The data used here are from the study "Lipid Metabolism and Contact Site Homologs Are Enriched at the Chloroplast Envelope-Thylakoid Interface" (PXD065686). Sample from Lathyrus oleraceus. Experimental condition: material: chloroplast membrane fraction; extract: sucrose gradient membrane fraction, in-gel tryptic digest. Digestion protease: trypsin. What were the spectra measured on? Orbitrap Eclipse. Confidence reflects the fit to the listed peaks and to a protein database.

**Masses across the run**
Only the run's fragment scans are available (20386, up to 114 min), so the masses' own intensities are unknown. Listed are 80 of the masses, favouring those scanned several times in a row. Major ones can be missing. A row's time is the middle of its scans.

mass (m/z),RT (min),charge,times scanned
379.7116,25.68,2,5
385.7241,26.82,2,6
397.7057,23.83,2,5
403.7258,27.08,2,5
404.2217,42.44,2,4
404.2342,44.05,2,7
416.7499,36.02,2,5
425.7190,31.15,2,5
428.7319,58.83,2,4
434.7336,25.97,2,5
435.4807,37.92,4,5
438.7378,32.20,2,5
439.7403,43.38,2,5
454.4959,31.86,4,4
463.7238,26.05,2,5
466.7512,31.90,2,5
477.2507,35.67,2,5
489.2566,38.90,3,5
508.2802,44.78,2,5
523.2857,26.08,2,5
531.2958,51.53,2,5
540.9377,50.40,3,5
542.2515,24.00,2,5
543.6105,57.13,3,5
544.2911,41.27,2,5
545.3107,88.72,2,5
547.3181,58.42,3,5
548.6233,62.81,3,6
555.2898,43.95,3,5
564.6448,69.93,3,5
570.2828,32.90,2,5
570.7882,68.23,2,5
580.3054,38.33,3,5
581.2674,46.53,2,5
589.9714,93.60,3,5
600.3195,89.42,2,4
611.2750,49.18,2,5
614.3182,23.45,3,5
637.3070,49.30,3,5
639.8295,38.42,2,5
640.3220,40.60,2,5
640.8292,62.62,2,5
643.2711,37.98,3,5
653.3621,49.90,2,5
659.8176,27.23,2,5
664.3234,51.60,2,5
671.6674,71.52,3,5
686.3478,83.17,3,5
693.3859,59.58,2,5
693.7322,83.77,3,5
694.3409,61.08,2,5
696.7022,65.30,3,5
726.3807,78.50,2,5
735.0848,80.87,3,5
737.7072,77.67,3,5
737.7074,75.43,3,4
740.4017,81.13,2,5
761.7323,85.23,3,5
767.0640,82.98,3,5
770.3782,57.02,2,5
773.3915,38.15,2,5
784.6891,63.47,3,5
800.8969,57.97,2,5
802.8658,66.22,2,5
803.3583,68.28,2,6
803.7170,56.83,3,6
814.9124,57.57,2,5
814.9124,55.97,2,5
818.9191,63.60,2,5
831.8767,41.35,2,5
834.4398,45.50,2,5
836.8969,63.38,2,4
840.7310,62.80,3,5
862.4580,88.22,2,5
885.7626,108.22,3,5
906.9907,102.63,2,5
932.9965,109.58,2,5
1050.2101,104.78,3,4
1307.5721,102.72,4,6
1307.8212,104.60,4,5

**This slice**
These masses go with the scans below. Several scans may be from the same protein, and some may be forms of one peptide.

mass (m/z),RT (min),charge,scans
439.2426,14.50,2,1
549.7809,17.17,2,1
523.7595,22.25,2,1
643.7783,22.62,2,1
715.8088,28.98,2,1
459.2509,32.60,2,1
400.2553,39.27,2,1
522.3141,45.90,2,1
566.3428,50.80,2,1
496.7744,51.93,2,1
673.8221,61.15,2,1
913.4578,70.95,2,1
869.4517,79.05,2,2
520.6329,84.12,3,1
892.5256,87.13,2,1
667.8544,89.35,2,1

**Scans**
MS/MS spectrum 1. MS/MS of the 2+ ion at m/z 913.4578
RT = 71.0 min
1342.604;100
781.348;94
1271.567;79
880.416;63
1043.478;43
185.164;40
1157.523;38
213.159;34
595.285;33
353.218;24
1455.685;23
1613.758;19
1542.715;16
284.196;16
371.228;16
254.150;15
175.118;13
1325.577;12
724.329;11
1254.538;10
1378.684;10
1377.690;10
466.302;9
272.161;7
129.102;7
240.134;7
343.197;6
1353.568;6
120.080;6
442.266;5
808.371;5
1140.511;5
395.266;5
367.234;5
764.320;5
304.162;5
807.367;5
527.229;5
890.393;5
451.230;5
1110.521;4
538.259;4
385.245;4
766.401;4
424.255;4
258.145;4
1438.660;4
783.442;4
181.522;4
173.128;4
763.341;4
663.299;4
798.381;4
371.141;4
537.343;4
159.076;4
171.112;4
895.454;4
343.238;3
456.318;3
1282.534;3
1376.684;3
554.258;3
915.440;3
Proposed peptide: IVASLANNYVGEGSFER
How sure: 99%
Assignments: 120.080: F immonium, 159.076: internal AS, 171.112: internal VA, 175.118: y1+, 185.164: a2+, 213.159: b2+, 240.134: internal VAS-H2O, 254.150: internal ASL-H2O, 258.145: internal VAS, 272.161: internal ASL, 284.196: b3+, 304.162: y2+, 343.197: internal ASLA, 353.218: b4-H2O+, 371.228: b4+, 451.230: y3+, 466.302: b5-H2O+, 537.343: b6-H2O+, 538.259: y4+, 595.285: y5+, 663.299: y12-NH3++, 724.329: y6+, 763.341: y7-H2O+, 764.320: y7-NH3+, 766.401: b8-NH3+, 781.348: y7+, 783.442: b8+, 798.381: y15-H2O++, 880.416: y8+, 1043.478: y9+, 1157.523: y10+, 1254.538: y11-NH3+, 1271.567: y11+, 1325.577: y12-NH3+, 1342.604: y12+, 1438.660: y13-NH3+, 1455.685: y13+, 1542.715: y14+, 1613.758: y15+

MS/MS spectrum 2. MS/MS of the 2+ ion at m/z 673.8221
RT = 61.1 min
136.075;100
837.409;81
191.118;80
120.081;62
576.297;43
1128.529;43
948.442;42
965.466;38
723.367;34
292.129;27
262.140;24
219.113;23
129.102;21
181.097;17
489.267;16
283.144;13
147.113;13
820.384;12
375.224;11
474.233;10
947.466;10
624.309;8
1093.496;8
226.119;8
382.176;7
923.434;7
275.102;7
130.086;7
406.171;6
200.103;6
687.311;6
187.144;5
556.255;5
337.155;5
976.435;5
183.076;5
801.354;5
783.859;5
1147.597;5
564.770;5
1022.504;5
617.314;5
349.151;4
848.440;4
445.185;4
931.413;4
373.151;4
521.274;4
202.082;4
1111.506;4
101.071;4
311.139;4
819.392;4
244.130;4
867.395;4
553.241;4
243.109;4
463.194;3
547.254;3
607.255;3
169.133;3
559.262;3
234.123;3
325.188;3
Proposed peptide: AFYQNFSNIDK
How sure: 99%
Assignments: 101.071: Q immonium, 120.081: F immonium, 129.102: y1-H2O+, 130.086: y1-NH3+, 136.075: Y immonium, 147.113: y1+, 191.118: a2+, 202.082: internal SN, 219.113: b2+, 243.109: internal QN, 244.130: y2-H2O+, 262.140: y2+, 283.144: internal FY-CO, 292.129: internal YQ, 311.139: internal FY, 349.151: internal NFS, 375.224: y3+, 382.176: b3+, 406.171: internal YQN, 463.194: internal NFSN, 474.233: y8-H2O++, 489.267: y4+, 553.241: internal FYQN, 556.255: y9-NH3++, 564.770: y9++, 576.297: y5+, 607.255: b5-NH3+, 723.367: y6+, 819.392: y7-H2O+, 820.384: y7-NH3+, 837.409: y7+, 947.466: y8-H2O+, 948.442: y8-NH3+, 965.466: y8+, 1111.506: y9-NH3+, 1128.529: y9+

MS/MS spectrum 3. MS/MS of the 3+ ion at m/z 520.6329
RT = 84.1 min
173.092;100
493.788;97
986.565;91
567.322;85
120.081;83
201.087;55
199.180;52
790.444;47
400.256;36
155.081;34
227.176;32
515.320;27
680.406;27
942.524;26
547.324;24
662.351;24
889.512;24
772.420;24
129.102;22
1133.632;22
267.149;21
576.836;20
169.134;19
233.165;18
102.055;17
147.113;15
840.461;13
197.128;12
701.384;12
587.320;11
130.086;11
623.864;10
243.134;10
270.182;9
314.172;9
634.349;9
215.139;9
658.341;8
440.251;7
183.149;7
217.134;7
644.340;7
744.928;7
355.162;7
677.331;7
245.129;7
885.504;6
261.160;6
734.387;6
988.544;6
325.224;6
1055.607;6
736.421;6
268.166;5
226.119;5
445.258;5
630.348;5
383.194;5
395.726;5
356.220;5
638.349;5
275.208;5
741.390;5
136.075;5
Proposed peptide: AELIFPVKDFPGVK
How sure: 99%
Assignments: 102.055: E immonium, 120.081: F immonium, 129.102: y1-H2O+, 130.086: y1-NH3+, 147.113: y1+, 155.081: internal PG, 169.134: internal PV-CO, 173.092: a2+, 197.128: internal PV, 199.180: internal LI-CO, 201.087: b2+, 215.139: internal EL-CO, 217.134: internal FP-CO, 227.176: internal LI, 233.165: internal IF-CO, 243.134: internal EL, 245.129: internal FP, 261.160: internal IF, 314.172: b3+, 325.224: internal PVK, 356.220: internal ELI, 395.726: y7++, 400.256: y4+, 440.251: internal PVKD, 445.258: y8++, 493.788: y9++, 547.324: y5+, 567.322: y10++, 587.320: internal PVKDF, 623.864: y11++, 644.340: y6-H2O+, 662.351: y6+, 680.406: y12++, 736.421: y13-NH3++, 744.928: y13++, 790.444: y7+, 889.512: y8+, 986.565: y9+, 1133.632: y10+

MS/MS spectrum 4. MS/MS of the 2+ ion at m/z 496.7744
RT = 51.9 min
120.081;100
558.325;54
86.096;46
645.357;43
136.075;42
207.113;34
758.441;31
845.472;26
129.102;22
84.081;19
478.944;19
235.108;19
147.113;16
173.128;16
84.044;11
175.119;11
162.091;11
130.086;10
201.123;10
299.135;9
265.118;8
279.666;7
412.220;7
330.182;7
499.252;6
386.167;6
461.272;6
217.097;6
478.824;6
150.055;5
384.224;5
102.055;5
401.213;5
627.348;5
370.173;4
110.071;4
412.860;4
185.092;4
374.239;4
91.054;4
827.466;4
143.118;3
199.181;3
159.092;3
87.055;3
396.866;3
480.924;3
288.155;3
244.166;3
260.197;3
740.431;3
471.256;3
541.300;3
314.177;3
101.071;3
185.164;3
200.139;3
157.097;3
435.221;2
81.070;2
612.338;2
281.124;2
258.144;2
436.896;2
Proposed peptide: FSLSPSNIK
How sure: 99%
Assignments: 84.081: K-NH3 immonium, 86.096: L/I immonium, 87.055: N immonium, 120.081: F immonium, 129.102: y1-H2O+, 130.086: y1-NH3+, 147.113: y1+, 157.097: internal SP-CO, 173.128: internal SL-CO, 185.092: internal SP, 201.123: internal SL, 207.113: a2+, 217.097: b2-H2O+, 235.108: b2+, 260.197: y2+, 279.666: y5++, 281.124: internal PSN-H2O, 288.155: internal SLS, 299.135: internal PSN, 314.177: y6-H2O++, 330.182: b3-H2O+, 374.239: y3+, 386.167: internal SPSN, 412.220: internal PSNI, 435.221: b4+, 461.272: y4+, 541.300: y5-NH3+, 558.325: y5+, 627.348: y6-H2O+, 645.357: y6+, 740.431: y7-H2O+, 758.441: y7+, 827.466: y8-H2O+, 845.472: y8+

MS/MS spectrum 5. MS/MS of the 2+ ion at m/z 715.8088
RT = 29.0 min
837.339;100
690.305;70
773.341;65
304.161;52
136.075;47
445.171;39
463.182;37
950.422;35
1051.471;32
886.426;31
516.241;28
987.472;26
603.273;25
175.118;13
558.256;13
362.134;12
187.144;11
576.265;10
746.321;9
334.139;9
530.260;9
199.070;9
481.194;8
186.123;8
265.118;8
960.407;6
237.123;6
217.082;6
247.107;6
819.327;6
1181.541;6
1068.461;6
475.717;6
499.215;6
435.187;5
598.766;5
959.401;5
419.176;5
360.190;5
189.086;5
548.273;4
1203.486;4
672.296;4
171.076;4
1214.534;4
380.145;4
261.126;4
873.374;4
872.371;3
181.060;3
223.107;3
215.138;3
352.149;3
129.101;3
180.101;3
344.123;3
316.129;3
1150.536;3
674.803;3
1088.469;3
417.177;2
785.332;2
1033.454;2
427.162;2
Proposed peptide: ESYTIM[Oxidation]SSPDER
How sure: 99%
Assignments: 136.075: Y immonium, 175.118: y1+, 187.144: internal TI-CO, 189.086: a2+, 199.070: b2-H2O+, 215.138: internal TI, 217.082: b2+, 237.123: internal YT-CO, 247.107: internal YT-H2O, 261.126: internal IM[Oxidation], 265.118: internal YT, 304.161: y2+, 352.149: a3+, 362.134: b3-H2O+, 380.145: b3+, 419.176: y7++, 463.182: b4-H2O+, 475.717: y8++, 481.194: b4+, 499.215: y4-NH3+, 516.241: y4+, 576.265: b5-H2O+, 598.766: y10-H2O++, 603.273: y5+, 672.296: y6-H2O+, 690.305: y6+, 773.341: y7-CH4SO+, 819.327: y7-H2O+, 837.339: y7+, 886.426: y8-CH4SO+, 950.422: y8+, 987.472: y9-CH4SO+, 1033.454: y9-H2O+, 1051.471: y9+, 1150.536: y10-CH4SO+, 1214.534: y10+

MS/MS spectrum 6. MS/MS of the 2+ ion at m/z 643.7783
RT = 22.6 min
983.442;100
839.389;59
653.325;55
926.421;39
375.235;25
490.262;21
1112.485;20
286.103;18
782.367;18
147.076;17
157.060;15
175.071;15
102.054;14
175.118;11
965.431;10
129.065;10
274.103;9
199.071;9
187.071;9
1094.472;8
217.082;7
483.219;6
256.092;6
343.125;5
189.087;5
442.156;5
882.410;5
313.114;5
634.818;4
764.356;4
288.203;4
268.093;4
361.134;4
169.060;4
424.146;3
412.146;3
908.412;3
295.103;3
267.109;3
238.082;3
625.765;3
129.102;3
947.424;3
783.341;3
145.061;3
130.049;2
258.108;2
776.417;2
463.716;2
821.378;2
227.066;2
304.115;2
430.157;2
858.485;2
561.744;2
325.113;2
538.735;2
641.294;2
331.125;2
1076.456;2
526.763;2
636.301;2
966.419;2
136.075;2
Proposed peptide: SSEGSGEYDSLR
How sure: 99%
Assignments: 102.054: E immonium, 136.075: Y immonium, 145.061: internal GS, 147.076: a2+, 157.060: b2-H2O+, 169.060: internal EG-H2O, 175.071: b2+, 175.118: y1+, 187.071: internal EG, 189.087: internal SE-CO, 199.071: internal SE-H2O, 217.082: internal SE, 256.092: internal SEG-H2O, 274.103: internal SEG, 286.103: b3-H2O+, 288.203: y2+, 304.115: b3+, 331.125: internal EGSG, 343.125: b4-H2O+, 361.134: b4+, 375.235: y3+, 430.157: b5-H2O+, 463.716: y8++, 483.219: y9-H2O++, 490.262: y4+, 636.301: y5-NH3+, 653.325: y5+, 764.356: y6-H2O+, 782.367: y6+, 821.378: y7-H2O+, 839.389: y7+, 908.412: y8-H2O+, 926.421: y8+, 965.431: y9-H2O+, 966.419: y9-NH3+, 983.442: y9+, 1094.472: y10-H2O+, 1112.485: y10+

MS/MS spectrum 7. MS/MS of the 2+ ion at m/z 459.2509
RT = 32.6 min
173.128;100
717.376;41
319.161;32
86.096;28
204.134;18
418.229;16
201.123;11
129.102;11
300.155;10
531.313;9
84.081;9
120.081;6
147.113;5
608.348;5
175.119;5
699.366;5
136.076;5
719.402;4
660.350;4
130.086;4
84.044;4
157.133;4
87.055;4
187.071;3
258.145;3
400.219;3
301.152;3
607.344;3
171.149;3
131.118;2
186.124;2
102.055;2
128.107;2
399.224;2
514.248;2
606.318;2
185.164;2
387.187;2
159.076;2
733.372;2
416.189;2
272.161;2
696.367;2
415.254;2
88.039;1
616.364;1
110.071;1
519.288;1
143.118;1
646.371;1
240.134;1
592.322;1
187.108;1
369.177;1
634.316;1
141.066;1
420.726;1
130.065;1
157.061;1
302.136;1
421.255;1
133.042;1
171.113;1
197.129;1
Proposed peptide: SLGEIVN[Deamidated]GK
How sure: 99%
Assignments: 84.044: E-H2O immonium, 84.081: K-NH3 immonium, 86.096: L/I immonium, 102.055: E immonium, 129.102: y1-H2O+, 130.086: y1-NH3+, 143.118: internal LG-CO, 147.113: y1+, 159.076: internal GE-CO, 171.113: internal LG, 173.128: a2+, 186.124: y2-H2O+, 187.071: internal GE, 187.108: y2-NH3+, 201.123: b2+, 204.134: y2+, 240.134: b3-H2O+, 258.145: b3+, 300.155: internal LGE, 301.152: y3-H2O+, 302.136: y3-NH3+, 319.161: y3+, 369.177: b4-H2O+, 387.187: b4+, 399.224: internal GEIV, 400.219: y4-H2O+, 418.229: y4+, 531.313: y5+, 660.350: y6+, 699.366: y7-H2O+, 717.376: y7+

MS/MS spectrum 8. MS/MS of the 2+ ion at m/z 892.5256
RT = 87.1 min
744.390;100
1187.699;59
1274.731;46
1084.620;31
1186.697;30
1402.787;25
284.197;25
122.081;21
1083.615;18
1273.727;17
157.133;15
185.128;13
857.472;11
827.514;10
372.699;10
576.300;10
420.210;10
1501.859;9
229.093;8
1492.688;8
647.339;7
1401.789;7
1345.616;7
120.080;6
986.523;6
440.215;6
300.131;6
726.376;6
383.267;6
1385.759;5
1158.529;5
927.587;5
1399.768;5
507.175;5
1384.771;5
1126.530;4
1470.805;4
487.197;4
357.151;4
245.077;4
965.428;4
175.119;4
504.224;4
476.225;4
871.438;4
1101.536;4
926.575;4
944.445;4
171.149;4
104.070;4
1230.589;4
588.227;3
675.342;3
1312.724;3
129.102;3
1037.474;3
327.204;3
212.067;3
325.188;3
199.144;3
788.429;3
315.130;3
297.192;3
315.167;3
Proposed peptide: AIVVQSPYVAQVQLLR
How sure: 99%
Assignments: 157.133: a2+, 175.119: y1+, 185.128: b2+, 284.197: b3+, 315.167: internal VQS, 327.204: internal VVQ, 383.267: b4+, 827.514: y7+, 926.575: y8+, 1186.697: y10+, 1273.727: y11+, 1384.771: y12-NH3+, 1401.789: y12+

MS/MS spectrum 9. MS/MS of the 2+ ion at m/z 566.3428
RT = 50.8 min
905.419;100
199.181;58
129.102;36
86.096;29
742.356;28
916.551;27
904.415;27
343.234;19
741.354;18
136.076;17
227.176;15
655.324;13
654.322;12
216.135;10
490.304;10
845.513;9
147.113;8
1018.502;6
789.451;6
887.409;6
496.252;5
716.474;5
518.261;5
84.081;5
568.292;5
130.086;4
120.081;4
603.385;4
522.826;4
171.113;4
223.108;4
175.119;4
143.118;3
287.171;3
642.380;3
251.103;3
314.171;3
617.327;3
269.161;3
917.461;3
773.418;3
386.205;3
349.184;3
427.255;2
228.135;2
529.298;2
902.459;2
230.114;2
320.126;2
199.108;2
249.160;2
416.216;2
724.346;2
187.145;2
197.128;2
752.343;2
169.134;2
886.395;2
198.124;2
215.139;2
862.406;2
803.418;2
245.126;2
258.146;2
Proposed peptide: SKAELIFPVK
How sure: 99%
Assignments: 84.081: K-NH3 immonium, 86.096: L/I immonium, 120.081: F immonium, 129.102: y1-H2O+, 130.086: y1-NH3+, 147.113: y1+, 198.124: b2-H2O+, 199.108: b2-NH3+, 216.135: b2+, 269.161: b3-H2O+, 287.171: b3+, 314.171: internal AEL, 343.234: y3+, 416.216: b4+, 427.255: internal AELI, 490.304: y4+, 522.826: y9++, 529.298: b5+, 603.385: y5+, 642.380: b6+, 716.474: y6+, 789.451: b7+, 845.513: y7+, 916.551: y8+

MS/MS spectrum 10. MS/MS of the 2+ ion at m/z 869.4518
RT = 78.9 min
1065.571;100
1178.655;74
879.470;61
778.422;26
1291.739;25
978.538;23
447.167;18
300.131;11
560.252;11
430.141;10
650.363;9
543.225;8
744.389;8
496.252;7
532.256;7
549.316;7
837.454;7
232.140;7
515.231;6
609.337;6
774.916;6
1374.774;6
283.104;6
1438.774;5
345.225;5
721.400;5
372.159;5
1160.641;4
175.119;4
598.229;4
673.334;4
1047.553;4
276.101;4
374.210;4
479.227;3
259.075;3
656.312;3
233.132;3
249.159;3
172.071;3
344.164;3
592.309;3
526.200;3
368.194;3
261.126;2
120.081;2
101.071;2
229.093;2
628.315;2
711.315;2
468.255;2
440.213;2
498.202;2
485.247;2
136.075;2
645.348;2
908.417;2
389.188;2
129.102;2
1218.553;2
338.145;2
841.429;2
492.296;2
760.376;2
Proposed peptide: GNQM[Oxidation]IISVTGATGFIGR
How sure: 99%
Assignments: 101.071: Q immonium, 120.081: F immonium, 172.071: b2+, 175.119: y1+, 232.140: y2+, 233.132: internal M[Oxidation]I-CO, 261.126: internal M[Oxidation]I, 276.101: internal QM[Oxidation], 283.104: b3-NH3+, 300.131: b3+, 345.225: y3+, 374.210: internal M[Oxidation]II, 389.188: internal QM[Oxidation]I, 430.141: b4-NH3+, 447.167: b4+, 492.296: y4+, 496.252: b5-CH4SO+, 532.256: a5+, 543.225: b5-NH3+, 549.316: y5+, 560.252: b5+, 609.337: b6-CH4SO+, 650.363: y6+, 656.312: b6-NH3+, 673.334: b6+, 721.400: y7+, 774.916: y15-H2O++, 778.422: y8+, 837.454: parent-CH4SO++, 841.429: b8-H2O+, 879.470: y9+, 978.538: y10+, 1047.553: y11-H2O+, 1065.571: y11+, 1160.641: y12-H2O+, 1178.655: y12+, 1291.739: y13+, 1374.774: y14-CH4SO+, 1438.774: y14+

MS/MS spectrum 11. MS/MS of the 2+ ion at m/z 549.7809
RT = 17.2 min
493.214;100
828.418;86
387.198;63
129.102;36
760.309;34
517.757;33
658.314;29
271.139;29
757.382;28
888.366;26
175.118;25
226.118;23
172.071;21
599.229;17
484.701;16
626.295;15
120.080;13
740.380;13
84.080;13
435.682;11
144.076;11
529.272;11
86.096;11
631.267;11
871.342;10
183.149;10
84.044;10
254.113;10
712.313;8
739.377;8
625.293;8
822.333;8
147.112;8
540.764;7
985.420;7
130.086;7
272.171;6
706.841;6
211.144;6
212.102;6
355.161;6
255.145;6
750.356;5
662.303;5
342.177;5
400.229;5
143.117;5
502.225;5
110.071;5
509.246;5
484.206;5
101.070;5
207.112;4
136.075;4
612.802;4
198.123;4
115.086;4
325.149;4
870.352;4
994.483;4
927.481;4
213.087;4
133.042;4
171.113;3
Proposed peptide: NGVAVEEQPR
How sure: 99%
Assignments: 84.044: E-H2O immonium, 101.070: Q immonium, 144.076: a2+, 172.071: b2+, 175.118: y1+, 254.113: b3-NH3+, 255.145: y2-NH3+, 271.139: b3+, 272.171: y2+, 325.149: b4-NH3+, 342.177: b4+, 355.161: internal EQP, 400.229: y3+, 484.206: internal EEQP, 529.272: y4+, 658.314: y5+, 739.377: y6-H2O+, 757.382: y6+, 828.418: y7+, 927.481: y8+

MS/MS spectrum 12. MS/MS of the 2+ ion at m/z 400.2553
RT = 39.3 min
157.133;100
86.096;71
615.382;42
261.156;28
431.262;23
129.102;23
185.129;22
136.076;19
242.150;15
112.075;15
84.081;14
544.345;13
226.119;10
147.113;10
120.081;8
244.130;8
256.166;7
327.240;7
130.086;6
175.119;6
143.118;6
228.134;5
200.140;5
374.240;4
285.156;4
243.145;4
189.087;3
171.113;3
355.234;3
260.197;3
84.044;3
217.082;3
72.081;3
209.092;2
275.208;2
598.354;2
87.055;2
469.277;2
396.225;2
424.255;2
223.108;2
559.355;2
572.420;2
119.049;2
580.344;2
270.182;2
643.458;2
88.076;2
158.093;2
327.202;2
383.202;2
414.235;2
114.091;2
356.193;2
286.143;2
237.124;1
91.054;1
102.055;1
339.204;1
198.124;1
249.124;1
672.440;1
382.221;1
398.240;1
Proposed peptide: AIALGLNK
How sure: 99%
Assignments: 84.081: K-NH3 immonium, 86.096: L/I immonium, 87.055: N immonium, 129.102: y1-H2O+, 130.086: y1-NH3+, 143.118: internal LG-CO, 147.113: y1+, 157.133: a2+, 171.113: internal LG, 185.129: b2+, 200.140: internal LN-CO, 228.134: internal LN, 242.150: internal ALG, 243.145: y2-H2O+, 244.130: y2-NH3+, 256.166: b3+, 261.156: y2+, 285.156: internal GLN, 355.234: internal IALG, 374.240: y3+, 398.240: internal LGLN, 414.235: y4-NH3+, 431.262: y4+, 544.345: y5+, 598.354: y6-NH3+, 615.382: y6+

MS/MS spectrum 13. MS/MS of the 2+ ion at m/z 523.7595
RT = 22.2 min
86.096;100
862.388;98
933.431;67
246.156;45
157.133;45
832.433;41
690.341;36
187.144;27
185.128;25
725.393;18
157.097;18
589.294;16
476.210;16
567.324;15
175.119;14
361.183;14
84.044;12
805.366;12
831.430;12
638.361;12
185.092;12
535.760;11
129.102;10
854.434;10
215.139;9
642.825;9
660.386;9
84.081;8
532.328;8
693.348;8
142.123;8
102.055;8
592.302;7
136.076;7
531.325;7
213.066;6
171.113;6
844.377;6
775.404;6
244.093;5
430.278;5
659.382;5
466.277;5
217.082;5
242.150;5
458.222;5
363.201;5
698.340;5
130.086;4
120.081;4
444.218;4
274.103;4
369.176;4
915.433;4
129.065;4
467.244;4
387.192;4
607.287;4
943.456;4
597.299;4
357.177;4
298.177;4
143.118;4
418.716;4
Proposed peptide: IAGDTIDDAR
How sure: 99%
Assignments: 86.096: L/I immonium, 129.065: internal AG, 157.133: a2+, 175.119: y1+, 185.128: b2+, 187.144: internal TI-CO, 215.139: internal TI, 217.082: internal DT, 242.150: b3+, 244.093: internal AGD, 246.156: y2+, 274.103: internal GDT, 357.177: b4+, 361.183: y3+, 458.222: b5+, 476.210: y4+, 589.294: y5+, 690.341: y6+, 805.366: y7+, 844.377: y8-H2O+, 862.388: y8+, 933.431: y9+

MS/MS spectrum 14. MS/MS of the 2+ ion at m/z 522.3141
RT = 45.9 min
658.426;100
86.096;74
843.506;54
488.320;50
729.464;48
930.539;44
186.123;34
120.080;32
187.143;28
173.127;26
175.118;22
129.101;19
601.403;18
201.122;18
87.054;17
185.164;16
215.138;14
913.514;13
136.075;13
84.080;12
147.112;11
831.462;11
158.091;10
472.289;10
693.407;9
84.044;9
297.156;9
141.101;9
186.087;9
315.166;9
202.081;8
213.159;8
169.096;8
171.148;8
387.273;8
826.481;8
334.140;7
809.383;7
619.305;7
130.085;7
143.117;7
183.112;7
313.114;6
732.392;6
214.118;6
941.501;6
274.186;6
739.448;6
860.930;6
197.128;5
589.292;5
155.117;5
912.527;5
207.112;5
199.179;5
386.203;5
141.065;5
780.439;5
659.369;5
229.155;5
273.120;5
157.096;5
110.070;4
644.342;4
Proposed peptide: LSNAGITIVR
How sure: 99%
Assignments: 86.096: L/I immonium, 87.054: N immonium, 158.091: y1-NH3+, 173.127: a2+, 175.118: y1+, 183.112: b2-H2O+, 185.164: internal IV-CO, 186.087: internal NA, 187.143: internal IT-CO, 197.128: internal IT-H2O, 201.122: b2+, 202.081: internal SN, 213.159: internal IV, 215.138: internal IT, 273.120: internal SNA, 274.186: y2+, 297.156: b3-H2O+, 315.166: b3+, 386.203: b4+, 387.273: y3+, 488.320: y4+, 601.403: y5+, 658.426: y6+, 729.464: y7+, 826.481: y8-NH3+, 843.506: y8+, 912.527: y9-H2O+, 913.514: y9-NH3+, 930.539: y9+

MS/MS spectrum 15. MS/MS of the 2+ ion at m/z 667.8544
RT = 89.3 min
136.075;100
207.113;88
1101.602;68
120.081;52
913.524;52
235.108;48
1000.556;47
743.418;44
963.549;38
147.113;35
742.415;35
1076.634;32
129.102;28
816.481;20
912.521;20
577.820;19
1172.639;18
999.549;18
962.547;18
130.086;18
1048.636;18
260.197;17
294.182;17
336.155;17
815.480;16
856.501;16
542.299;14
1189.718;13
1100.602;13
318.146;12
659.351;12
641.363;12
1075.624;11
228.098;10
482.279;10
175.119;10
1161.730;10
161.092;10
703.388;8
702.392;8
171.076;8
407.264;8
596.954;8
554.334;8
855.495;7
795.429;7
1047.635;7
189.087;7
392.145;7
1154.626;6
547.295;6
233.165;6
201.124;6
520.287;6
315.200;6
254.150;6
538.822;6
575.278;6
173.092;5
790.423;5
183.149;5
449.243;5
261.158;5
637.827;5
Proposed peptide: YATSGITSFLFK
How sure: 99%
Assignments: 120.081: F immonium, 129.102: y1-H2O+, 130.086: y1-NH3+, 136.075: Y immonium, 147.113: y1+, 161.092: internal TS-CO, 171.076: internal TS-H2O, 173.092: internal AT, 189.087: internal TS, 207.113: a2+, 233.165: internal FL-CO, 235.108: b2+, 261.158: internal FL, 294.182: y2+, 318.146: b3-H2O+, 336.155: b3+, 407.264: y3+, 449.243: internal ITSF, 542.299: y10-NH3++, 554.334: y4+, 575.278: b6-H2O+, 641.363: y5+, 742.415: y6+, 855.495: y7+, 912.521: y8+, 999.549: y9+, 1100.602: y10+, 1154.626: y11-NH3+

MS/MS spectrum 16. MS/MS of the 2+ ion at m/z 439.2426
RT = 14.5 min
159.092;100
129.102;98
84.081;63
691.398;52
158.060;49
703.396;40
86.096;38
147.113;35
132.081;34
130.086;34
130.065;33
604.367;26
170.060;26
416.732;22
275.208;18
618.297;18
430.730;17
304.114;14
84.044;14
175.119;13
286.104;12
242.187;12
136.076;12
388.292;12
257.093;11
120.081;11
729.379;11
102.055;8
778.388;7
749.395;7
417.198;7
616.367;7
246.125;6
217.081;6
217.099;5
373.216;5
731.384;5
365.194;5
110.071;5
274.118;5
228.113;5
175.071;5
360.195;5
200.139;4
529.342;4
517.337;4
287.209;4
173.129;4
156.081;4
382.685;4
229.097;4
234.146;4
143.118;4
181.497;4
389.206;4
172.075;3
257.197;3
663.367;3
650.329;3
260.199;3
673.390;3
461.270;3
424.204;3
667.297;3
Proposed peptide: WSSEIKK
How sure: 99%
Assignments: 84.044: E-H2O immonium, 84.081: K-NH3 immonium, 86.096: L/I immonium, 102.055: E immonium, 129.102: y1-H2O+, 130.086: y1-NH3+, 147.113: y1+, 159.092: W immonium, 246.125: a2+, 257.197: y2-H2O+, 274.118: b2+, 275.208: y2+, 286.104: internal SSE-H2O, 304.114: internal SSE, 388.292: y3+, 417.198: internal SSEI, 430.730: parent-NH3++, 517.337: y4+, 604.367: y5+, 673.390: y6-H2O+, 691.398: y6+

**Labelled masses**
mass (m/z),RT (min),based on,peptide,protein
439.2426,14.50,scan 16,WSSEIKK,Epimerase protein SDR39U1 chloroplastic (A0A9D4ZWI0)
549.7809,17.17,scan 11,NGVAVEEQPR,DNA-binding protein SMUBP-2 (A0A9D4W8C7)
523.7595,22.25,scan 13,IAGDTIDDAR,Tyrosine-specific transport protein (A0A9D5BHQ1)
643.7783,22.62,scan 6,SSEGSGEYDSLR,Uncharacterized protein (A0A9D5AP81)
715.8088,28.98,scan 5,ESYTIM[Oxidation]SSPDER,"NAD(P)H-quinone oxidoreductase subunit U, chloroplastic (A0A9D4WP75)"
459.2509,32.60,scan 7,SLGEIVN[Deamidated]GK,DNA-binding protein SMUBP-2 (A0A9D4W8C7)
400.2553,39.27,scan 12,AIALGLNK,DNA-binding protein SMUBP-2 (A0A9D4W8C7)
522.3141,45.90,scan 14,LSNAGITIVR,DNA-binding protein SMUBP-2 (A0A9D4W8C7)
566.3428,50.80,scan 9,SKAELIFPVK,Epimerase protein SDR39U1 chloroplastic (A0A9D4ZWI0)
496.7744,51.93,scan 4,FSLSPSNIK,4-(cytidine 5'-diphospho)-2-C-methyl-D-erythritol kinase (A0A9D4WX03)
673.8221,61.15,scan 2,AFYQNFSNIDK,aspartyl aminopeptidase (A0A9D5A9B4)
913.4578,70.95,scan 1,IVASLANNYVGEGSFER,aspartyl aminopeptidase (A0A9D5A9B4)
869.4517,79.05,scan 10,GNQM[Oxidation]IISVTGATGFIGR,Epimerase protein SDR39U1 chloroplastic (A0A9D4ZWI0)
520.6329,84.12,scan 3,AELIFPVKDFPGVK,Epimerase protein SDR39U1 chloroplastic (A0A9D4ZWI0)
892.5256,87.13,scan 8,AIVVQSPYVAQVQLLR,DNA-binding protein SMUBP-2 (A0A9D4W8C7)
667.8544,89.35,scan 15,YATSGITSFLFK,aspartyl aminopeptidase (A0A9D5A9B4)

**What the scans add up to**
- Scans 1, 2 and 15: 3 peptides of aspartyl aminopeptidase (KIW84_064832, A0A9D5A9B4). These scans cover residues 378-394, 440-451 and 519-529 of its 535 residues.
- Scans 3, 9, 10 and 16: 4 peptides of Epimerase protein SDR39U1 chloroplastic (KIW84_074170, A0A9D4ZWI0). These scans cover residues 45-61, 82-97 and 126-132 of its 349 residues.
- Scans 7, 8, 11, 12 and 14: 5 peptides of DNA-binding protein SMUBP-2 (KIW84_063217, A0A9D4W8C7). These scans cover residues 76-85, 489-496, 546-555, 570-578 and 829-844 of its 956 residues.